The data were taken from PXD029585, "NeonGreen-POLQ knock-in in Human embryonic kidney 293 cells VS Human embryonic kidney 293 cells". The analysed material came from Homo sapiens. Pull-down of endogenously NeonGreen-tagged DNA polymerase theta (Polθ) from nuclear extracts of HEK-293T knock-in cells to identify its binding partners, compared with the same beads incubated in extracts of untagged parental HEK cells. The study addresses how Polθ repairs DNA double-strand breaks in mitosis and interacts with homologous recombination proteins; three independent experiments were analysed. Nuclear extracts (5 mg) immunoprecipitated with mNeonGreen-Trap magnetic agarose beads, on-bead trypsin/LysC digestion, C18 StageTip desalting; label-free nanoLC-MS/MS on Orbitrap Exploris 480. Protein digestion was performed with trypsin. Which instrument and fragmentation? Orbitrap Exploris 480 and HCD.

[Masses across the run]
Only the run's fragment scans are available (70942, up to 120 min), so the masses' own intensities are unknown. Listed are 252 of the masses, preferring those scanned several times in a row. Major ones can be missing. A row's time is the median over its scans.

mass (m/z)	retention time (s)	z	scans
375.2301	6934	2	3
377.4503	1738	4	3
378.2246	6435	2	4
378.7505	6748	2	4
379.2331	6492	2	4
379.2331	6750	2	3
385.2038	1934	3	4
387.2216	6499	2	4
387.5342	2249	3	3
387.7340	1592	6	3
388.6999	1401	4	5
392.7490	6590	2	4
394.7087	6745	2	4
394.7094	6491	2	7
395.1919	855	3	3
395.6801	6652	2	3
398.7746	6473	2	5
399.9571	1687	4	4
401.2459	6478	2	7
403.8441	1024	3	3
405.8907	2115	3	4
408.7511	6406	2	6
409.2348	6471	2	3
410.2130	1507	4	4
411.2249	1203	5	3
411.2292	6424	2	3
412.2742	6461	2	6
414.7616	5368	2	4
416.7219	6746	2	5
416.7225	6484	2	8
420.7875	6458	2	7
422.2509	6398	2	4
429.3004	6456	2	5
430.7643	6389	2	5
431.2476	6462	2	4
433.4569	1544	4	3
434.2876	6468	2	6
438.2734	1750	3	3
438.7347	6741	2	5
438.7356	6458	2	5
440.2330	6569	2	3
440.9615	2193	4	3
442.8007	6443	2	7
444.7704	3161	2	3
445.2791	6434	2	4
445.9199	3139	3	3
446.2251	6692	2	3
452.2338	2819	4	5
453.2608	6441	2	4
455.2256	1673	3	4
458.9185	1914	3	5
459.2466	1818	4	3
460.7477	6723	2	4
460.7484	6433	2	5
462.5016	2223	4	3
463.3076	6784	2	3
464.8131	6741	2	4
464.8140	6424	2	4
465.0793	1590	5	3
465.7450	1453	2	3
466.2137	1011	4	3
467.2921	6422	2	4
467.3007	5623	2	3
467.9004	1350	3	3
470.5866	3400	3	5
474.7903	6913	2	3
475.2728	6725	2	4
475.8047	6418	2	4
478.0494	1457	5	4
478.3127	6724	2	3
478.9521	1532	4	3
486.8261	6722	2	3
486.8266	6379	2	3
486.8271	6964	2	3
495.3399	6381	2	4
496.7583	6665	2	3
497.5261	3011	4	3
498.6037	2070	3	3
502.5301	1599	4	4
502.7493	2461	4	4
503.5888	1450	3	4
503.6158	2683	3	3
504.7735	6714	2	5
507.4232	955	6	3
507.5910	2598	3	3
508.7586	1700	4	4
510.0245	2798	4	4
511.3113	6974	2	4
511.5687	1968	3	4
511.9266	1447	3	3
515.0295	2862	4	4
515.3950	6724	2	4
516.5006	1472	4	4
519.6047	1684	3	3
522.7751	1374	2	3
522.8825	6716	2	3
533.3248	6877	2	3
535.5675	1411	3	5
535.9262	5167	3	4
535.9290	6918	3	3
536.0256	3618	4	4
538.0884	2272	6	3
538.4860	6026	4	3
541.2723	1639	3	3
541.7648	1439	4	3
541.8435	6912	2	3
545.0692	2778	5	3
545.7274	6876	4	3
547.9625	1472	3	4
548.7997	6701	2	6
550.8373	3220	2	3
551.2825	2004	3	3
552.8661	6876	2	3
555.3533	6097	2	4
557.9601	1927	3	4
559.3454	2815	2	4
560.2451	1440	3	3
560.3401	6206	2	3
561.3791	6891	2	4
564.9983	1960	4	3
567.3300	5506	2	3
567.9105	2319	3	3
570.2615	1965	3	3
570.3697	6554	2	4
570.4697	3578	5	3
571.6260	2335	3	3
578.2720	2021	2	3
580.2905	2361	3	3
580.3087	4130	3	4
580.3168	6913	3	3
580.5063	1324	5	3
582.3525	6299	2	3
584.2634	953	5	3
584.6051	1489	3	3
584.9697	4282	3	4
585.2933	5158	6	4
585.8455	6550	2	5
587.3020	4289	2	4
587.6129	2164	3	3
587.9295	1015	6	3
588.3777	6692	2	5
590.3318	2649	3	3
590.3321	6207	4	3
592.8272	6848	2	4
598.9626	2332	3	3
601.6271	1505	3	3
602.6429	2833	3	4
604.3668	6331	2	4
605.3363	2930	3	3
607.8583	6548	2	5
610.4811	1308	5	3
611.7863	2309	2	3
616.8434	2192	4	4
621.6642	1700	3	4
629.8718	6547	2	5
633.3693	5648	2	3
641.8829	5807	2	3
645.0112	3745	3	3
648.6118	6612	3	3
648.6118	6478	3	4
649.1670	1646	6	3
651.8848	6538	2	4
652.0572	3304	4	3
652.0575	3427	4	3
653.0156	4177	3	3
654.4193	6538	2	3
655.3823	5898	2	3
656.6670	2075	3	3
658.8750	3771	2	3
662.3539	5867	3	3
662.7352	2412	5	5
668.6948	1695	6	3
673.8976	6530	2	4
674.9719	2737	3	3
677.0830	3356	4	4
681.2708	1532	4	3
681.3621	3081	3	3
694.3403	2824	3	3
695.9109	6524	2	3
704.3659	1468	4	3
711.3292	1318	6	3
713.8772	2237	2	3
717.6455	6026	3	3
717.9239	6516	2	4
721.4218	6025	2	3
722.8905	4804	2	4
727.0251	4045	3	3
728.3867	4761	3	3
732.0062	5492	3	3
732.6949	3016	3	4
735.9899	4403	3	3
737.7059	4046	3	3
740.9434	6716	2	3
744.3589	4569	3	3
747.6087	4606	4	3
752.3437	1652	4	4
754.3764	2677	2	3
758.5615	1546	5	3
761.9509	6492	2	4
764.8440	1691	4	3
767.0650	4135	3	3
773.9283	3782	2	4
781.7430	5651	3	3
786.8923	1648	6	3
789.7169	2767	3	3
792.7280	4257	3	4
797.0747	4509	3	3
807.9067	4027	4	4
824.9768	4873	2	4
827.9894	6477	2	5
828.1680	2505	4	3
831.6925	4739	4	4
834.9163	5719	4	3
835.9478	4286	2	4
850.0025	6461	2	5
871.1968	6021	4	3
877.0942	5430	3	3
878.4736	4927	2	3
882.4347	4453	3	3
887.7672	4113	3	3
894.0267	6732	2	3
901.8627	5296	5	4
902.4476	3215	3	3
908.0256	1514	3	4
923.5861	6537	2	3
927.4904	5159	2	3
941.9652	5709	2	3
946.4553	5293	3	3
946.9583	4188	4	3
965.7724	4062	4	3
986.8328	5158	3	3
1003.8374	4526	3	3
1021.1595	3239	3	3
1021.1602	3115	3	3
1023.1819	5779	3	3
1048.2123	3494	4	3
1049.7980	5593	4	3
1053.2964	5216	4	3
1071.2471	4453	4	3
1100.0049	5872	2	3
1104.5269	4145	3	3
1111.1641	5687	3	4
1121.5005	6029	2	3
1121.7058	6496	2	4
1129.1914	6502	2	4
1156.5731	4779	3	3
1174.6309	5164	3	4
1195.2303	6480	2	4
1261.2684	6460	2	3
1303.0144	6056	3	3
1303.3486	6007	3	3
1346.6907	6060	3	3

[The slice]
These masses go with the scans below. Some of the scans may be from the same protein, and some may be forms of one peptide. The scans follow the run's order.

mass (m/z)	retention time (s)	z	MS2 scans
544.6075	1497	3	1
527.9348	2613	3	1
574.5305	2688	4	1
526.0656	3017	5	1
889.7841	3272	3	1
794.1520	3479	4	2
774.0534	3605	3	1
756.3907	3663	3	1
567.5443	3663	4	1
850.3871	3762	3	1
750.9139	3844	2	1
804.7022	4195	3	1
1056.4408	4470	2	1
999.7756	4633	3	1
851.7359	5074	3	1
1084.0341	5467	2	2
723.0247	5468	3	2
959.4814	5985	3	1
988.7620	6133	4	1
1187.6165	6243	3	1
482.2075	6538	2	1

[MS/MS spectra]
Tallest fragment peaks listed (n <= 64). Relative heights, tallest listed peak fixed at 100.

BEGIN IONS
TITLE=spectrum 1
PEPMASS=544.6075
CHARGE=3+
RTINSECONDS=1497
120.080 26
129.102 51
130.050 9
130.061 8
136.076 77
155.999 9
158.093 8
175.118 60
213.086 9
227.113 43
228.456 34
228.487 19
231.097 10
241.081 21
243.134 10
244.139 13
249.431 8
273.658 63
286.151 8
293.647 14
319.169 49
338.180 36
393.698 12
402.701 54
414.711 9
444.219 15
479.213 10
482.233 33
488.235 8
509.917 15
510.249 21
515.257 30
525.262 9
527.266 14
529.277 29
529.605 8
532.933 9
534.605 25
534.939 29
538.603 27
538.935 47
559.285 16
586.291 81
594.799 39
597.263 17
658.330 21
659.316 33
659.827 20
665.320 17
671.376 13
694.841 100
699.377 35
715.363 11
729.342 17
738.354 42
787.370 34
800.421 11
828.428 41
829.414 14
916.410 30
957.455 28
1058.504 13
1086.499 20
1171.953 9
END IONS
Candidate: SRAEAALEEESRQR [almost certain, 99%]
Fragment ions: y(1) = 175.118, y(4)++ = 273.658, y(5)++ = 338.180, y(6)++ = 402.701, y(9)++ = 559.285, y(10)++ = 594.799, y(11)++ = 659.316, y(12)++ = 694.841, b(2) = 244.139, b(3)++ = 158.093, b(4) = 444.219, b(5) = 515.257, b(6) = 586.291, b(6)++ = 293.647, b(7) = 699.377, b(8) = 828.428, b(8)++ = 414.711, b(9) = 957.455, b(10) = 1086.499, b(12)++ = 665.320, b(13)++ = 729.342, y(2)-NH3 = 286.151, y(4)-NH3 = 529.277, y(5)-NH3 = 658.330, y(6)-NH3 = 787.370, y(6)-H2O++ = 393.698, y(7)-NH3 = 916.410, b(2)-NH3 = 227.113, a(7) = 671.376, a(8) = 800.421, a(10) = 1058.504, p-H2O+++ = 538.603, p-NH3+++ = 538.935, internal-LE = 243.134

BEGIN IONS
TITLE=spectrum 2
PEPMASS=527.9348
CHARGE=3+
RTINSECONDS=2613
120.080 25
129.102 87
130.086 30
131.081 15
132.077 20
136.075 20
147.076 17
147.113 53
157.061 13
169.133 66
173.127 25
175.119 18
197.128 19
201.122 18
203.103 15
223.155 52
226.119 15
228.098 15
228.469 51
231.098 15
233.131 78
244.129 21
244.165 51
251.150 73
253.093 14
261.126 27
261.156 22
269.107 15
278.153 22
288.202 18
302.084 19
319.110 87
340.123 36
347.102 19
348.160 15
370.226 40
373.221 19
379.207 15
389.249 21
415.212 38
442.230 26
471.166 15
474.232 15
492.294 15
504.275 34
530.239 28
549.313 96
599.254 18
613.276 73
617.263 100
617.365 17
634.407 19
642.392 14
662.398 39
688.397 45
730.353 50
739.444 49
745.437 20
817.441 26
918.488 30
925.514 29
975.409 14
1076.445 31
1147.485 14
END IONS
Candidate: HLDTLTEHYDIPK [highly likely, 90%]
Fragment ions: y(1) = 147.113, y(2) = 244.165, b(2) = 251.150, b(8)++ = 474.232, b(10)++ = 613.276, y(1)-H2O = 129.102, y(1)-NH3 = 130.086, a(2) = 223.155, Y immonium = 136.075
Probably co-isolated: HLAGLGLTEAIDKNK (3+, m/z 527.30): y(2) = 261.156, b(4) = 379.207, y(3) = 389.249, b(5) = 492.294, y(4) = 504.275, b(6) = 549.313, y(5) = 617.365, b(7) = 662.398, y(6) = 688.397, y(7) = 817.441, y(8) = 918.488

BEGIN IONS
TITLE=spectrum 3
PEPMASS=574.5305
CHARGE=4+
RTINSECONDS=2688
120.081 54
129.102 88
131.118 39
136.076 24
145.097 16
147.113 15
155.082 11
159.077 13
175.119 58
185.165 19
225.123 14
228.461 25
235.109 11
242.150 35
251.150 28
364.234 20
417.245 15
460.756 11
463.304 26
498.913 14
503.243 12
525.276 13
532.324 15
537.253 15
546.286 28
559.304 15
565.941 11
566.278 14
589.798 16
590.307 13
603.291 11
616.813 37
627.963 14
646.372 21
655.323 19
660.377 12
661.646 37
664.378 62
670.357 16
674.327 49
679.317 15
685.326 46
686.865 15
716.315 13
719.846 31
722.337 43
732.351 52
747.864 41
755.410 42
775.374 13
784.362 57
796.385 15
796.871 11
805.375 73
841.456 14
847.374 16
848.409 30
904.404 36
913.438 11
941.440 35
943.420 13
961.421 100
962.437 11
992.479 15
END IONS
Candidate: LQATGEKEEMEELQAYNRR [almost certain, 99%]
Fragment ions: y(1) = 175.119, y(7)++ = 460.756, y(8)++ = 525.276, y(9)++ = 589.798, y(10)++ = 655.323, y(11)++ = 719.846, y(12)++ = 784.362, y(13)++ = 848.409, y(13)+++ = 565.941, y(15)++ = 941.440, y(15)+++ = 627.963, y(16)+++ = 661.646, y(17)+++ = 685.326, b(2) = 242.150, b(2)-NH3 = 225.123, Y immonium = 136.076, y(13)+++ isotope = 566.278

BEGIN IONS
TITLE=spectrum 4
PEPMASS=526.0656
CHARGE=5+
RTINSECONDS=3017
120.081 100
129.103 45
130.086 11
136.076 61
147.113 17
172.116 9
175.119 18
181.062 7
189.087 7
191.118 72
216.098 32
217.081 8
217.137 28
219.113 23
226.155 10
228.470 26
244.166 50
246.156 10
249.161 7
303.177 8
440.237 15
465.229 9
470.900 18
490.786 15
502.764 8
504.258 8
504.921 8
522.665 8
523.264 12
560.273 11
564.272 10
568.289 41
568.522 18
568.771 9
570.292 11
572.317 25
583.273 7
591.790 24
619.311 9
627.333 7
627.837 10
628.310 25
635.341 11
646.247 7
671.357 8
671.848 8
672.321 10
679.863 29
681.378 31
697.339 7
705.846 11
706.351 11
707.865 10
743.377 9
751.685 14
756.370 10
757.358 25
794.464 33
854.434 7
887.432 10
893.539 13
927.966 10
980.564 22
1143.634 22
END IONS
Candidate: QRVEDFNRHLDTLTEHYDIPK [almost certain, 99%]
Fragment ions: y(1) = 147.113, y(2) = 244.166, y(5) = 635.341, b(5) = 628.310, b(8)++ = 523.264, b(9)++ = 591.790, b(11)++ = 705.846, b(11)+++ = 470.900, b(12)++ = 756.370, b(15)++ = 927.966, b(18)+++ = 757.358, y(1)-H2O = 129.103, y(1)-NH3 = 130.086, y(2)-H2O = 226.155, b(9)-NH3++ = 583.273, b(11)-NH3++ = 697.339, b(14)-H2O++ = 854.434, p-NH3^5 = 522.665, F immonium = 120.081, Y immonium = 136.076, b(11)++ isotope = 706.351

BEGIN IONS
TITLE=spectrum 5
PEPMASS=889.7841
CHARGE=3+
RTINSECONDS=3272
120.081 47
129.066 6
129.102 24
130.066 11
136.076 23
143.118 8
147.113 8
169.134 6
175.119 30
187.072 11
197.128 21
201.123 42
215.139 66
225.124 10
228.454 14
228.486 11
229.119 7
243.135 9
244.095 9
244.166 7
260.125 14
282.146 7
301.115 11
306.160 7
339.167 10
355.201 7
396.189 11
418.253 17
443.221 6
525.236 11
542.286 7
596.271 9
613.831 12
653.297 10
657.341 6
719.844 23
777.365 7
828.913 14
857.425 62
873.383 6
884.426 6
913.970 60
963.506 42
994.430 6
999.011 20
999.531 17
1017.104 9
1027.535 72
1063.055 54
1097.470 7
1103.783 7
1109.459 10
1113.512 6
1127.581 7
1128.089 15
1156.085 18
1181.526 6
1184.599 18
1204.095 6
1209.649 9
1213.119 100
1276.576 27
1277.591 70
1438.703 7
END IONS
Candidate: EIGGGEAGAVIGGSAGASPPSTLTPDSRR [almost certain, 99%]
Fragment ions: y(1) = 175.119, y(3) = 418.253, y(11)++ = 613.831, y(12)++ = 657.341, y(17)++ = 828.913, y(18)++ = 857.425, y(19)++ = 913.970, y(20)++ = 963.506, y(21)++ = 999.011, y(22)++ = 1027.535, y(23)++ = 1063.055, y(24)++ = 1127.581, y(25)++ = 1156.085, y(26)++ = 1184.599, y(27)++ = 1213.119, b(2) = 243.135, y(27)-H2O++ = 1204.095, b(2)-H2O = 225.124, b(3)-H2O = 282.146, b(4)-H2O = 339.167, b(5)-H2O = 396.189, b(6)-H2O = 525.236, b(7)-H2O = 596.271, b(8)-H2O = 653.297, a(2) = 215.139, internal-AG = 129.066, internal-GE = 187.072, internal-GGE = 244.095, internal-GGGE = 301.115, y(24)++ isotope = 1128.089

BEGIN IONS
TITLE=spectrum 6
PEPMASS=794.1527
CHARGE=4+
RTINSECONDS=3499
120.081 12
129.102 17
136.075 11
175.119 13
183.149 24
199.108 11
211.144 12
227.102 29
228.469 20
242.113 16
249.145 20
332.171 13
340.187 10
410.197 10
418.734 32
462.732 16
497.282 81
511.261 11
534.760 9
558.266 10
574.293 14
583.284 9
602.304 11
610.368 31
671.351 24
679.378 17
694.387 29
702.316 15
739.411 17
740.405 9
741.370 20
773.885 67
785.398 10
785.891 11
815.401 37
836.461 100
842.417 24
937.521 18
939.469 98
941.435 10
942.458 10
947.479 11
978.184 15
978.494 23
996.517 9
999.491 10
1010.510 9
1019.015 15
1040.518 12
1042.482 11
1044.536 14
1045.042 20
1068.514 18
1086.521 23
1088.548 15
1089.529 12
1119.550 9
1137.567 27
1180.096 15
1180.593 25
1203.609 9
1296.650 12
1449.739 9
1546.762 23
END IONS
Candidate: SGPPPEHLPSSPLPPHPPSQPCTPELPAGPR [almost certain, 99%]
Fragment ions: y(1) = 175.119, y(5) = 497.282, y(5)++ = 249.145, y(6) = 610.368, y(7) = 739.411, y(8) = 836.461, y(8)++ = 418.734, y(10) = 1040.518, y(11) = 1137.567, y(15) = 1546.762, y(15)++ = 773.885, y(16)++ = 842.417, y(18)++ = 939.469, y(20)++ = 1044.536, y(23)++ = 1180.096, y(29)+++ = 1010.510, b(3) = 242.113, b(7) = 702.316, b(8) = 815.401, b(10) = 999.491, b(11) = 1086.521, b(13) = 1296.650, b(20)++ = 1019.015, y(11)-H2O = 1119.550, b(11)-H2O = 1068.514, b(11)-H2O++ = 534.760, b(12)-H2O++ = 583.284, internal-LP-CO = 183.149, internal-TP = 199.108, internal-LP = 211.144, internal-PE = 227.102, internal-PPH = 332.171, internal-PEL = 340.187, internal-PPPEH = 558.266, internal-PPEHL = 574.293, internal-PPPEHL = 671.351, y(20)++ isotope = 1045.042, y(23)++ isotope = 1180.593

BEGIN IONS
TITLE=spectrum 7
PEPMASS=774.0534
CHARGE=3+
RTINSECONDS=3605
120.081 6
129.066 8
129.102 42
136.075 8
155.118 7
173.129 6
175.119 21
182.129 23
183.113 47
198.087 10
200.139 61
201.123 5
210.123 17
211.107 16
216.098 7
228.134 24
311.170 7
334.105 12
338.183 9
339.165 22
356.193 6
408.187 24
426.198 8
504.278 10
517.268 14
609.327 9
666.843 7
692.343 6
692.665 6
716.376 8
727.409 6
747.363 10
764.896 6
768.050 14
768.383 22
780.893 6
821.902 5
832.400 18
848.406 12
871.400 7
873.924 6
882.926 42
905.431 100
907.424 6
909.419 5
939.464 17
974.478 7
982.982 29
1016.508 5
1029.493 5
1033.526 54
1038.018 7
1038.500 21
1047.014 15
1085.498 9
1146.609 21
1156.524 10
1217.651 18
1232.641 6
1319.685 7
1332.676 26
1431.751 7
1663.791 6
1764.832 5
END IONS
Candidate: QVQSLTCEVDALKGTNESLER [almost certain, 99%]
Fragment ions: y(1) = 175.119, y(4) = 504.278, y(6) = 747.363, y(7) = 848.406, y(8) = 905.431, y(9) = 1033.526, y(9)++ = 517.268, y(10) = 1146.609, y(11) = 1217.651, y(11)++ = 609.327, y(12) = 1332.676, y(12)++ = 666.843, y(13) = 1431.751, y(13)++ = 716.376, y(14)++ = 780.893, y(15) = 1663.791, y(15)++ = 832.400, y(16) = 1764.832, y(16)++ = 882.926, y(17)++ = 939.464, y(18)++ = 982.982, y(19)++ = 1047.014, b(2) = 228.134, b(3) = 356.193, y(9)-NH3 = 1016.508, y(16)-H2O++ = 873.924, y(18)-NH3++ = 974.478, y(19)-NH3++ = 1038.500, b(2)-H2O = 210.123, b(2)-NH3 = 211.107, b(3)-H2O = 338.183, b(3)-NH3 = 339.165, b(4)-NH3 = 426.198, b(8)-H2O = 871.400, b(10)-H2O = 1085.498, b(11)-H2O = 1156.524, a(2) = 200.139, p-H2O+++ = 768.050, p-NH3+++ = 768.383, internal-SL-CO = 173.129, internal-SL-H2O = 183.113, internal-QS-H2O = 198.087, internal-SL = 201.123, internal-QS = 216.098, internal-TCE = 334.105

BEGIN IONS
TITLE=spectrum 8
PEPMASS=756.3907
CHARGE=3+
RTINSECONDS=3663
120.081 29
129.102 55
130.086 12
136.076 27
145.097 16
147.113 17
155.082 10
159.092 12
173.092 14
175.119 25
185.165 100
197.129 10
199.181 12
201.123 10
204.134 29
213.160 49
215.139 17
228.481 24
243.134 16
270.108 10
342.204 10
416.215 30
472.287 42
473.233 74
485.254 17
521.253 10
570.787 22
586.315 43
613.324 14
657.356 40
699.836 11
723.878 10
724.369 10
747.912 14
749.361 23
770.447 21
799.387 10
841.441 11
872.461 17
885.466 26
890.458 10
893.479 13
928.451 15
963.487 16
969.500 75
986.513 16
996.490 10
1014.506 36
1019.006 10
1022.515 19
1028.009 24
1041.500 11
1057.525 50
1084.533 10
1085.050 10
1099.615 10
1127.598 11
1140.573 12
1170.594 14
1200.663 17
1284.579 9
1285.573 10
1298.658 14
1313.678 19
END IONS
Candidate: VLEFKAHEGEIEDLALGPDGK [almost certain, 99%]
Fragment ions: y(1) = 147.113, y(2) = 204.134, y(4) = 416.215, y(5) = 473.233, y(6) = 586.315, y(7) = 657.356, y(8) = 770.447, y(9) = 885.466, y(10) = 1014.506, y(11) = 1127.598, y(13) = 1313.678, y(18)++ = 963.487, y(19)++ = 1028.009, y(20)++ = 1084.533, b(2) = 213.160, b(3) = 342.204, b(10) = 1140.573, b(10)++ = 570.787, b(13)++ = 749.361, b(15)++ = 841.441, y(1)-H2O = 129.102, y(1)-NH3 = 130.086, y(10)-H2O = 996.490, y(19)-H2O++ = 1019.006, a(2) = 185.165, internal-GP = 155.082, internal-LE-CO = 215.139, internal-LE = 243.134, internal-GPD = 270.108, F immonium = 120.081

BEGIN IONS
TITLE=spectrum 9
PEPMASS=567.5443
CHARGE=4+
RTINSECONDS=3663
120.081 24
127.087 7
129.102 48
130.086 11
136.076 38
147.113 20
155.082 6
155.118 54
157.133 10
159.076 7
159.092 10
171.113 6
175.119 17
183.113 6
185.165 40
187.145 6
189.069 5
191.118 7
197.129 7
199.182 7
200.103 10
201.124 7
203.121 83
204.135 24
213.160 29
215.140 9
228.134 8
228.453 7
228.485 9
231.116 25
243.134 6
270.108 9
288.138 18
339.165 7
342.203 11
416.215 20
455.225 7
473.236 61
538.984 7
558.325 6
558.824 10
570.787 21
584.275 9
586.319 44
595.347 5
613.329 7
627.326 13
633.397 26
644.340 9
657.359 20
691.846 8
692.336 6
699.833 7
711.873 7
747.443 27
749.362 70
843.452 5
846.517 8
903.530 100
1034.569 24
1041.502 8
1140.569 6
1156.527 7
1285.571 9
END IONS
The same neutral mass as scan 8, in a different charge state and at about the same time. Shared peaks include scan 8's b(10)++, b(13)++, y(1), y(2), y(4), y(5), y(6) and y(7).
Candidate: VLEFKAHEGEIEDLALGPDGK [almost certain, 99%]
Fragment ions: y(1) = 147.113, y(2) = 204.135, y(4) = 416.215, y(5) = 473.236, y(6) = 586.319, y(7) = 657.359, b(2) = 213.160, b(3) = 342.203, b(10) = 1140.569, b(10)++ = 570.787, b(11)++ = 627.326, b(12)++ = 691.846, b(13)++ = 749.362, y(1)-H2O = 129.102, y(1)-NH3 = 130.086, y(5)-H2O = 455.225, a(2) = 185.165, internal-GPD = 270.108, F immonium = 120.081

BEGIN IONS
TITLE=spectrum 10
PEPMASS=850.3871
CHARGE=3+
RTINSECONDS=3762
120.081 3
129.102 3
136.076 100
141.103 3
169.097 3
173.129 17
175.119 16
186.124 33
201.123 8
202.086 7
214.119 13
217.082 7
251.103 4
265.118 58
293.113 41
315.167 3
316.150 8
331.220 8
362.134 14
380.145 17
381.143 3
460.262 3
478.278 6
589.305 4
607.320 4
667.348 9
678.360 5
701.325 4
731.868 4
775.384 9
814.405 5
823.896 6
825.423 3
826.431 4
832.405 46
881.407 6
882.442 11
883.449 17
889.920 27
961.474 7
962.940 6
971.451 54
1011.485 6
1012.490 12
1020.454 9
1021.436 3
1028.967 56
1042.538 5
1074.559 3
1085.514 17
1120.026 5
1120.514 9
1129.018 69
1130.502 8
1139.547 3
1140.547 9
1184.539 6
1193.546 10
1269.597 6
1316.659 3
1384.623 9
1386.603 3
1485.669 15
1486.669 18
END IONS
Candidate: YESLDYDNSENQLFLEEERR [almost certain, 99%]
Fragment ions: y(1) = 175.119, y(2) = 331.220, y(3) = 460.262, y(4) = 589.305, y(10)++ = 667.348, y(11)++ = 731.868, y(12)++ = 775.384, y(13)++ = 832.405, y(14)++ = 889.920, y(15)++ = 971.451, y(16)++ = 1028.967, y(17)++ = 1085.514, y(18)++ = 1129.018, y(19)++ = 1193.546, b(2) = 293.113, b(3) = 380.145, y(5)-NH3 = 701.325, y(6)-NH3 = 814.405, y(7)-NH3 = 961.474, y(8)-NH3 = 1074.559, y(10)-NH3 = 1316.659, y(13)-NH3++ = 823.896, y(14)-NH3++ = 881.407, y(15)-NH3++ = 962.940, y(16)-NH3++ = 1020.454, y(18)-H2O++ = 1120.026, y(18)-NH3++ = 1120.514, y(19)-H2O++ = 1184.539, b(3)-H2O = 362.134, a(2) = 265.118, internal-SL-CO = 173.129, internal-SL = 201.123, internal-ES = 217.082, internal-SLD = 316.150, F immonium = 120.081, Y immonium = 136.076
Probably co-isolated: NVTDEQEGFAEGFVR (2+, m/z 849.39): b(2) = 214.119, b(3) = 315.167, y(4) = 478.278, y(5) = 607.320, y(6) = 678.360, y(7) = 825.423, y(8) = 882.442, y(9) = 1011.485, y(10) = 1139.547

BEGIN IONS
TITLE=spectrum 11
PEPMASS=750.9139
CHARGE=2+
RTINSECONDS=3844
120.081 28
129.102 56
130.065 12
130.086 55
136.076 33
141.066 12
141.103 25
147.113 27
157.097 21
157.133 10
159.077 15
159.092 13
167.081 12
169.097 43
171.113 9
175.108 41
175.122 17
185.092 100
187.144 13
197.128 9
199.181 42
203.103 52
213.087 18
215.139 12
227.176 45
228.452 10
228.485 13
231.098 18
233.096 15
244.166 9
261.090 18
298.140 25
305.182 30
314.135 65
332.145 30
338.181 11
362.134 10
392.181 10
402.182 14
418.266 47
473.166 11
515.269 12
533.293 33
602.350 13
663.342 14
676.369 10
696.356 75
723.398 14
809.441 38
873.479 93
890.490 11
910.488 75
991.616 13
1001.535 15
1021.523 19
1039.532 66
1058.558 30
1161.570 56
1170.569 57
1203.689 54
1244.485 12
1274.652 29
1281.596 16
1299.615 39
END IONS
Candidate: LLLCGGAPLSATTQR [almost certain, 99%]
Fragment ions: y(1) = 175.122, y(6) = 663.342, y(8) = 873.479, y(10) = 1001.535, y(11) = 1058.558, y(12) = 1161.570, y(13) = 1274.652, b(2) = 227.176, a(2) = 199.181
Probably co-isolated: TTEMETIYDLGTK (2+, m/z 751.36): y(1) = 147.113, b(2) = 203.103, y(3) = 305.182, b(3) = 332.145, y(4) = 418.266, y(5) = 533.293, y(6) = 696.356, y(7) = 809.441, y(8) = 910.488, y(9) = 1039.532, y(10) = 1170.569, y(11) = 1299.615

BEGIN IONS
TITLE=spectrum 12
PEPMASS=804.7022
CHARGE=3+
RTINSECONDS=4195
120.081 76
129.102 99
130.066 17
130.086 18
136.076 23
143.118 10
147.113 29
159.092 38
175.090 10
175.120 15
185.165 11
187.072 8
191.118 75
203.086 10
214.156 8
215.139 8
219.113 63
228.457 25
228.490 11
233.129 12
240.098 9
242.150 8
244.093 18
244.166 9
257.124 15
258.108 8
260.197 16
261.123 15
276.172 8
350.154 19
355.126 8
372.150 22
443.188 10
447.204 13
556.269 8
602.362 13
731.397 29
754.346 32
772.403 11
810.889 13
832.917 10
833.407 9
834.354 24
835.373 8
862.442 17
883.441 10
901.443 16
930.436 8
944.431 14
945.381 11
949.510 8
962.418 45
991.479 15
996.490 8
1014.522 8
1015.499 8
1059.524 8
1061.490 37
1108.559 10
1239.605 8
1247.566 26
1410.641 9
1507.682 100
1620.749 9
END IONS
Candidate: GLKGTWEELCNSCEMENEVLK [highly likely, 90%]
Fragment ions: y(1) = 147.113, y(2) = 260.197, y(6) = 731.397, y(7) = 862.442, y(8) = 991.479, b(7) = 772.403, b(8) = 901.443, b(9) = 1014.522, y(1)-H2O = 129.102, y(1)-NH3 = 130.086, b(8)-H2O = 883.441, a(2) = 143.118, W immonium = 159.092

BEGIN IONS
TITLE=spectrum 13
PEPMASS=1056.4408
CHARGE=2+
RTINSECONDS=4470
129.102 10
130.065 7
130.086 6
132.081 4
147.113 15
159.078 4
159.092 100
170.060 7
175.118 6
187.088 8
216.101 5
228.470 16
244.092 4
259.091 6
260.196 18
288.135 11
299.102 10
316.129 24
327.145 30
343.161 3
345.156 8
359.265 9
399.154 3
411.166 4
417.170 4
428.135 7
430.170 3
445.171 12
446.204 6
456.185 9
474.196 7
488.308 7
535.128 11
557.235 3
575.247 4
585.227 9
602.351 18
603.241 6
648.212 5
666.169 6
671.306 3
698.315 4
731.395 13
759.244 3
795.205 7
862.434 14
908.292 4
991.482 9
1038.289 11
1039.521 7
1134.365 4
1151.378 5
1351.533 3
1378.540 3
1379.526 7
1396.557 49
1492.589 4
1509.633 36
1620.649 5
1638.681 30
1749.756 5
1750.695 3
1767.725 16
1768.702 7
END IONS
Candidate: GTWEELCNS(-h2o)CEM(ox)ENEVLK [about even, 45%]; GTWEELCNSCE(-h2o)M(ox)ENEVLK [about even, 40%]
Same sequence; the site is what is uncertain.
Fragment ions, assuming the first: y(1) = 147.113, y(2) = 260.196, y(3) = 359.265, y(4) = 488.308, y(5) = 602.351, y(6) = 731.395, y(12) = 1396.557, y(13) = 1509.633, y(14) = 1638.681, y(15) = 1767.725, b(2) = 159.078, b(3) = 345.156, b(4) = 474.196, b(5) = 603.241, y(1)-H2O = 129.102, y(1)-NH3 = 130.086, y(12)-H2O = 1378.540, y(12)-NH3 = 1379.526, y(15)-NH3 = 1750.695, b(3)-H2O = 327.145, b(4)-H2O = 456.185, b(5)-H2O = 585.227, b(6)-H2O = 698.315, a(4) = 446.204, a(5) = 575.247, internal-EN = 244.092, internal-EE = 259.091, internal-TW = 288.135, internal-WE = 316.129, internal-NEV = 343.161, internal-WEE = 445.171, W immonium = 159.092

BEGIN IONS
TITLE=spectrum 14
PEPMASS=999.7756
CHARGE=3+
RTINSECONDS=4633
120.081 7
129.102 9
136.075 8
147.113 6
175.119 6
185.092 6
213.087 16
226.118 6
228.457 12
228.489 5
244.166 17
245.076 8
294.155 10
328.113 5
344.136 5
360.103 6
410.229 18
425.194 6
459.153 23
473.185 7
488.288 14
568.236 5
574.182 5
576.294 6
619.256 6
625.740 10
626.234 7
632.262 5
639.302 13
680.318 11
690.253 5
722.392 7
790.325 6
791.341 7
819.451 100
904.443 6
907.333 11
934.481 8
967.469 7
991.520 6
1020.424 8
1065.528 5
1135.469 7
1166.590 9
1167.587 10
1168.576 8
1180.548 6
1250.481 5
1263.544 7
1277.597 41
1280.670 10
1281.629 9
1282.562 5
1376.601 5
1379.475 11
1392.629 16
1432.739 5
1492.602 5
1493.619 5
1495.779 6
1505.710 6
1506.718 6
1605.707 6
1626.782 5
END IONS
Candidate: VGHMS(ph)SVELDDELLDPDMDPPHPFPK [about even, 60%]; VGHMSS(ph)VELDDELLDPDMDPPHPFPK [less likely, 35%]
Same sequence; the site is what is uncertain.
Fragment ions, assuming the first: y(1) = 147.113, y(2) = 244.166, y(4) = 488.288, y(6) = 722.392, y(7) = 819.451, y(7)++ = 410.229, y(8) = 934.481, y(9) = 1065.528, y(10) = 1180.548, y(11) = 1277.597, y(11)++ = 639.302, y(12) = 1392.629, y(13) = 1505.710, b(3) = 294.155, b(4) = 425.194, b(8) = 907.333, b(9) = 1020.424, b(10)++ = 568.236, b(11) = 1250.481, b(11)++ = 625.740, b(12)++ = 690.253, b(13) = 1492.602, b(14) = 1605.707, b(5)-H2O = 574.182, b(7)-H3PO4 = 680.318, a(2) = 129.102, internal-DP-CO = 185.092, internal-DP = 213.087, internal-DE = 245.076, internal-DPD = 328.113, internal-DDE = 360.103, internal-DPDM = 459.153, internal-ELDD = 473.185, internal-PPHPF = 576.294, F immonium = 120.081, y(13) isotope = 1506.718

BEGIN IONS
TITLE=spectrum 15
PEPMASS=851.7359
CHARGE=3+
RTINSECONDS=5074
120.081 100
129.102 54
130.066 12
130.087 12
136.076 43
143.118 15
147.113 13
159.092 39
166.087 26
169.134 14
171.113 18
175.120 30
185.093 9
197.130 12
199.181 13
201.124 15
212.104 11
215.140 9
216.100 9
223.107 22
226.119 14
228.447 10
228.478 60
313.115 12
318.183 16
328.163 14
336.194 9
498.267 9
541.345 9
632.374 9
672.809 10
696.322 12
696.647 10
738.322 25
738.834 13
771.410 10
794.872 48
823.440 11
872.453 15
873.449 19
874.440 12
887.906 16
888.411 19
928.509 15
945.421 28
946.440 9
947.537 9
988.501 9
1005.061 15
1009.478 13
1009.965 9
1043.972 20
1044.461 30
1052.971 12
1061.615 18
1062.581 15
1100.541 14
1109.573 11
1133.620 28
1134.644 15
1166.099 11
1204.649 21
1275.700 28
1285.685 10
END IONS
Candidate: KEQGQERTEEEMLWDQSILGF [highly likely, 90%]
Fragment ions: y(1) = 166.087, y(2) = 223.107, y(3) = 336.194, b(11)++ = 672.809, b(12)++ = 738.322, b(13)++ = 794.872, b(14)++ = 887.906, b(15)++ = 945.421, b(17)++ = 1052.971, y(3)-H2O = 318.183, b(3)-NH3++ = 185.093, b(17)-H2O++ = 1043.972, b(17)-NH3++ = 1044.461, F immonium = 120.081, W immonium = 159.092, b(14)++ isotope = 888.411

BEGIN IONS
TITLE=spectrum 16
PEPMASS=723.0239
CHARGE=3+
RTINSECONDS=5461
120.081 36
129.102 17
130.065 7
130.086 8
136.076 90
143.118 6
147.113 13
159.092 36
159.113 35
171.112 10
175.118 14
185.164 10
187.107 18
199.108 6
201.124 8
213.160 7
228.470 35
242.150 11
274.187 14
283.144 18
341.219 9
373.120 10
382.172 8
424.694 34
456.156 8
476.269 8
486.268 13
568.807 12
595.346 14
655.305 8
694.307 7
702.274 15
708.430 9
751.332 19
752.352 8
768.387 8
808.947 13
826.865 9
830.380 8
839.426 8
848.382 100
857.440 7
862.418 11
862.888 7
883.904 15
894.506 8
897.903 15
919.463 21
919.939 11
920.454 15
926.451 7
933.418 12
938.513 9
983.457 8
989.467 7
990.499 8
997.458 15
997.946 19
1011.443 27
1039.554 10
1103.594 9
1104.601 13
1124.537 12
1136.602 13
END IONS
Candidate: SVNSLDGLASVLYPGCDTLDK [highly likely, 90%]
Fragment ions: y(1) = 147.113, y(4) = 476.269, y(6) = 694.307, y(7) = 751.332, y(8) = 848.382, y(8)++ = 424.694, y(9) = 1011.443, y(10) = 1124.537, b(2) = 187.107, b(9) = 857.440, y(1)-H2O = 129.102, y(1)-NH3 = 130.086, y(8)-H2O = 830.380, b(3)-H2O = 283.144, b(7)-H2O = 655.305, b(8)-H2O = 768.387, b(9)-H2O = 839.426, b(10)-H2O = 926.451, a(2) = 159.113, internal-GL-CO = 143.118, internal-GL = 171.112, internal-VL-CO = 185.164, internal-SL = 201.124, internal-VL = 213.160, internal-GLA = 242.150, internal-PGCD = 373.120, Y immonium = 136.076

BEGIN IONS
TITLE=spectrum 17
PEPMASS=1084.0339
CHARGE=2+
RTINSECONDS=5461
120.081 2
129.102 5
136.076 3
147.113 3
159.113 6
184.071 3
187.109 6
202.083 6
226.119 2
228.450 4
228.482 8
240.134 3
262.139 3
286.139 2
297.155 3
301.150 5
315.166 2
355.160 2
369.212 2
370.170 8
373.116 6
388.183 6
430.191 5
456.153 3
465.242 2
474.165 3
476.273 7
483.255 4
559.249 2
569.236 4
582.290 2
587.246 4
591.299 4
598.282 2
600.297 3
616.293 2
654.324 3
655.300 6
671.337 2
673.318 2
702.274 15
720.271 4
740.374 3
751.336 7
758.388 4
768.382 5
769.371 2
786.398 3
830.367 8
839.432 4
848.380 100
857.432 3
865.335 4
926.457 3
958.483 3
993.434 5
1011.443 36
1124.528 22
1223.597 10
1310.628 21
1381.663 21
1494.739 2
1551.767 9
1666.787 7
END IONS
The same neutral mass as scan 16, in a different charge state and at about the same time. Shared peaks include that scan's b(2), b(9), y(1), y(4), y(7), y(8), y(9) and y(10).
Candidate: SVNSLDGLASVLYPGCDTLDK [almost certain, 99%]
Fragment ions: y(1) = 147.113, y(2) = 262.139, y(4) = 476.273, y(5) = 591.299, y(7) = 751.336, y(8) = 848.380, y(9) = 1011.443, y(10) = 1124.528, y(11) = 1223.597, y(12) = 1310.628, y(13) = 1381.663, y(14) = 1494.739, y(15) = 1551.767, y(16) = 1666.787, b(2) = 187.109, b(3) = 301.150, b(4) = 388.183, b(6) = 616.293, b(7) = 673.318, b(8) = 786.398, b(9) = 857.432, y(1)-H2O = 129.102, y(8)-H2O = 830.367, y(9)-H2O = 993.434, b(4)-H2O = 370.170, b(5)-H2O = 483.255, b(6)-H2O = 598.282, b(7)-H2O = 655.300, b(8)-H2O = 768.382, b(8)-NH3 = 769.371, b(9)-H2O = 839.432, b(10)-H2O = 926.457, a(2) = 159.113, internal-NS-H2O = 184.071, internal-NS = 202.083, internal-LDG = 286.139, internal-NSL-H2O = 297.155, internal-NSL = 315.166, internal-PGCD = 373.116, internal-NSLD = 430.191, internal-PGCDT = 474.165, internal-PGCDTL = 587.246, Y immonium = 136.076

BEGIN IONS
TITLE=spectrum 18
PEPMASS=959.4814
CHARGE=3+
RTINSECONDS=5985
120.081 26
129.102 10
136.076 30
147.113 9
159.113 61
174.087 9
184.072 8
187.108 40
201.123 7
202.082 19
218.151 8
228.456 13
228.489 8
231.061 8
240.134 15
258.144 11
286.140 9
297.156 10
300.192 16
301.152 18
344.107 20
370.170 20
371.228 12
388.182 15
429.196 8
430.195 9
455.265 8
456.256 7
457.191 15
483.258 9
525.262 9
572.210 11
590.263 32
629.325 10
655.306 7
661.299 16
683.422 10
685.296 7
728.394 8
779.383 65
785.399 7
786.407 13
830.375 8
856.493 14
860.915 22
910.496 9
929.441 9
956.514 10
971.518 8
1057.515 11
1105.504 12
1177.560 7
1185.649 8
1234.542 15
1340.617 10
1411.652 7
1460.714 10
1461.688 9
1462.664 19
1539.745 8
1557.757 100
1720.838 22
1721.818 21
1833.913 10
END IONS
Compared with scan 17, the neutral mass is about 709.37 Da heavier. The peaks in common include scan 17's b(2), b(3), b(4), b(8) and y(1). Moved by the same mass: that scan's y(2) to 971.518 (y(8) here), y(4) to 1185.649 (y(10) here), y(7) to 1460.714 (y(13) here), y(8) to 1557.757 (y(14) here), y(9) to 1720.838 (y(15) here).
Candidate: SVNSLDGLASVLYPGCDTLDKVFTYAK [almost certain, 99%]
Fragment ions: y(1) = 147.113, y(2) = 218.151, y(5) = 629.325, y(6) = 728.394, y(7) = 856.493, y(8) = 971.518, y(10) = 1185.649, y(13) = 1460.714, y(14) = 1557.757, y(14)++ = 779.383, y(15) = 1720.838, y(15)++ = 860.915, y(16) = 1833.913, b(2) = 187.108, b(3) = 301.152, b(4) = 388.182, b(8) = 786.407, y(1)-H2O = 129.102, y(2)-NH3 = 201.123, y(14)-H2O = 1539.745, b(4)-H2O = 370.170, b(5)-H2O = 483.258, b(7)-H2O = 655.306, a(2) = 159.113, internal-NS-CO = 174.087, internal-NS-H2O = 184.072, internal-NS = 202.082, internal-ASV-H2O = 240.134, internal-ASV = 258.144, internal-LDG = 286.140, internal-SVL = 300.192, internal-LASV = 371.228, internal-NSLD = 430.195, F immonium = 120.081, Y immonium = 136.076

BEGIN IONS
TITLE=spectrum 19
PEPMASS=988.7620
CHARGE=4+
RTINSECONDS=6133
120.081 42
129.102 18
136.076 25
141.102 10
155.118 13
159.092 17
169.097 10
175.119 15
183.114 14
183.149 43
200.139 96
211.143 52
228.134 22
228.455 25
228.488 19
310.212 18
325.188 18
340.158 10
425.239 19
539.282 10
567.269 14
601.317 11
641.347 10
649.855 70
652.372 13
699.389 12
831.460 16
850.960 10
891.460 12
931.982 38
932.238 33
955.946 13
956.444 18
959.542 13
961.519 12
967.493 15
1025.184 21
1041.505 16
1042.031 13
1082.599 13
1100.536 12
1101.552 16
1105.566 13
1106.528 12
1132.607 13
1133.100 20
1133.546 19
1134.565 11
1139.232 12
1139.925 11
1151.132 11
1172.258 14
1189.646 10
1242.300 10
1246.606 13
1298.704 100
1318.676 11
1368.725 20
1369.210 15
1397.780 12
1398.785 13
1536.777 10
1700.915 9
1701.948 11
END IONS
Candidate: NLPLVDNICAYANSYHSYVIGFVVPNQKELTELAR at M+1 [highly likely, 85%]
Fragment ions: y(1) = 175.119, y(7) = 831.460, y(8) = 959.542, y(11) = 1298.704, y(11)++ = 649.855, y(12) = 1397.780, y(12)++ = 699.389, y(15) = 1700.915, y(15)++ = 850.960, y(27)++ = 1536.777, y(29)+++ = 1100.536, b(2) = 228.134, b(3) = 325.188, b(6) = 652.372, y(11)-NH3++ = 641.347, a(2) = 200.139, internal-PLV = 310.212, internal-PNQ = 340.158, internal-PLVD = 425.239, internal-PLVDN = 539.282, F immonium = 120.081, Y immonium = 136.076, y(12) isotope = 1398.785

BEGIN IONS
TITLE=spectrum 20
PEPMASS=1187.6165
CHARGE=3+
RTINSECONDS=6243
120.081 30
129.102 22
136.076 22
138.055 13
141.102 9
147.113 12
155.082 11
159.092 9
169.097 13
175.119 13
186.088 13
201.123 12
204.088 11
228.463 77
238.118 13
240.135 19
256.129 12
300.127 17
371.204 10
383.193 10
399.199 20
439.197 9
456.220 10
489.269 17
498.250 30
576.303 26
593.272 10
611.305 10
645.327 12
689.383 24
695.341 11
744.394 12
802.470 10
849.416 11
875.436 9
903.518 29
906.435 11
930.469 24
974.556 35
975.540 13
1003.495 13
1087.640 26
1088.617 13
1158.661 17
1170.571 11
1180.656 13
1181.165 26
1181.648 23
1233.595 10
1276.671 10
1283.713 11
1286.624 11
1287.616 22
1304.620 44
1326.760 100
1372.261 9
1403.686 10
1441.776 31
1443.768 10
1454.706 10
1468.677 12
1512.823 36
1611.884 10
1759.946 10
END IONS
Candidate: GQNVGPGPPAQTEAPGTIEFVADPAALATILSGEGVK at M+1 [almost certain, 99%]
Fragment ions: y(1) = 147.113, y(5) = 489.269, y(6) = 576.303, y(7) = 689.383, y(8) = 802.470, y(9) = 903.518, y(10) = 974.556, y(11) = 1087.640, y(12) = 1158.661, y(14) = 1326.760, y(15) = 1441.776, y(16) = 1512.823, y(17) = 1611.884, b(2) = 186.088, b(3) = 300.127, b(4) = 399.199, b(5) = 456.220, b(10) = 875.436, b(11) = 1003.495, b(13) = 1233.595, b(14) = 1304.620, y(1)-H2O = 129.102, b(5)-NH3 = 439.197, b(7)-NH3 = 593.272, b(14)-H2O = 1286.624, b(14)-NH3 = 1287.616, a(4) = 371.204, internal-PA-CO = 141.102, internal-GP = 155.082, internal-PA = 169.097, internal-LS = 201.123, internal-PGT-H2O = 238.118, internal-PAA = 240.135, internal-PGT = 256.129, internal-VADP = 383.193, internal-PGTIEF = 645.327, F immonium = 120.081

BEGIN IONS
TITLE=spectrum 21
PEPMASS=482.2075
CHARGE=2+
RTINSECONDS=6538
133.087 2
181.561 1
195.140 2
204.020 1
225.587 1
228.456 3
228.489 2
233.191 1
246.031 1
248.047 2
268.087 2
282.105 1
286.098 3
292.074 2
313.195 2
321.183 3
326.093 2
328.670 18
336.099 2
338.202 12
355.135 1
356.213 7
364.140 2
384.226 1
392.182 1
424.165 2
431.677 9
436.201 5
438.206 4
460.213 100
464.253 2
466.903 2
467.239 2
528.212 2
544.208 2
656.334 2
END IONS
Candidate: (pyro)-QMGIDDSSK [highly likely, 90%]
Fragment ions: y(3) = 321.183, y(4) = 436.201, b(5) = 528.212

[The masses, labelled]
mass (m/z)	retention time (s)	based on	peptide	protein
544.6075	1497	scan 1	SRAEAALEEESRQR	SMARCE1
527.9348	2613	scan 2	HLDTLTEHYDIPK	FAM32A
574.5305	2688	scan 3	LQATGEKEEMEELQAYNRR	ADCY6
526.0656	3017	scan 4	QRVEDFNRHLDTLTEHYDIPK	FAM32A
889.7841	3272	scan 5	EIGGGEAGAVIGGSAGASPPSTLTPDSRR	MCL1
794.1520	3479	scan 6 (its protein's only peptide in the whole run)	SGPPPEHLPSSPLPPHPPSQPCTPELPAGPR	KIF18B (rests on one peptide)
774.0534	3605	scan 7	QVQSLTCEVDALKGTNESLER	VIM
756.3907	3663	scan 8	VLEFKAHEGEIEDLALGPDGK	PREB
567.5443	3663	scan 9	VLEFKAHEGEIEDLALGPDGK	PREB
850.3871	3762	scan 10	YESLDYDNSENQLFLEEERR	CLCN7
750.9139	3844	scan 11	LLLCGGAPLSATTQR	ACSL3
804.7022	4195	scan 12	GLKGTWEELCNSCEMENEVLK	ACSL3
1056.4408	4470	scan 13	GTWEELCNS(-h2o)CEM(ox)ENEVLK (site uncertain)	ACSL3
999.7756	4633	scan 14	VGHMS(ph)SVELDDELLDPDMDPPHPFPK (site uncertain)	CLCN7
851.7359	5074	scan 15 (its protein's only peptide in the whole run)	KEQGQERTEEEMLWDQSILGF	KRCC1 (rests on one peptide)
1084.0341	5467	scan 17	SVNSLDGLASVLYPGCDTLDK	ACSL3
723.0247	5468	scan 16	SVNSLDGLASVLYPGCDTLDK	ACSL3
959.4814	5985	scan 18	SVNSLDGLASVLYPGCDTLDKVFTYAK	ACSL3
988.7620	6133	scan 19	NLPLVDNICAYANSYHSYVIGFVVPNQKELTELAR at M+1	ACSL3
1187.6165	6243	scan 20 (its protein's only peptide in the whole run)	GQNVGPGPPAQTEAPGTIEFVADPAALATILSGEGVK at M+1	TROAP (rests on one peptide)
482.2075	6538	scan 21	(pyro)-QMGIDDSSK	ADCY6

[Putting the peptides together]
- Scans 2 and 4: 2 peptides of Protein FAM32A (FAM32A, Q9Y421). These scans cover residues 87-107 of its 112 residues.
- Scans 3 and 21: 2 peptides of Adenylate cyclase type 6 (ADCY6, O43306). These scans cover residues 601-609 and 928-946 of its 1168 residues.
- Scans 10 and 14: 2 peptides of H(+)/Cl(-) exchange transporter 7 (CLCN7, P51798). These scans cover residues 56-81 and 94-113 of its 805 residues.
- Scans 11, 12, 13, 16, 17, 18 and 19: 6 peptides of Fatty acid CoA ligase Acsl3 (ACSL3, O95573). These scans cover residues 70-96, 447-461, 603-637 and 640-660 of its 720 residues.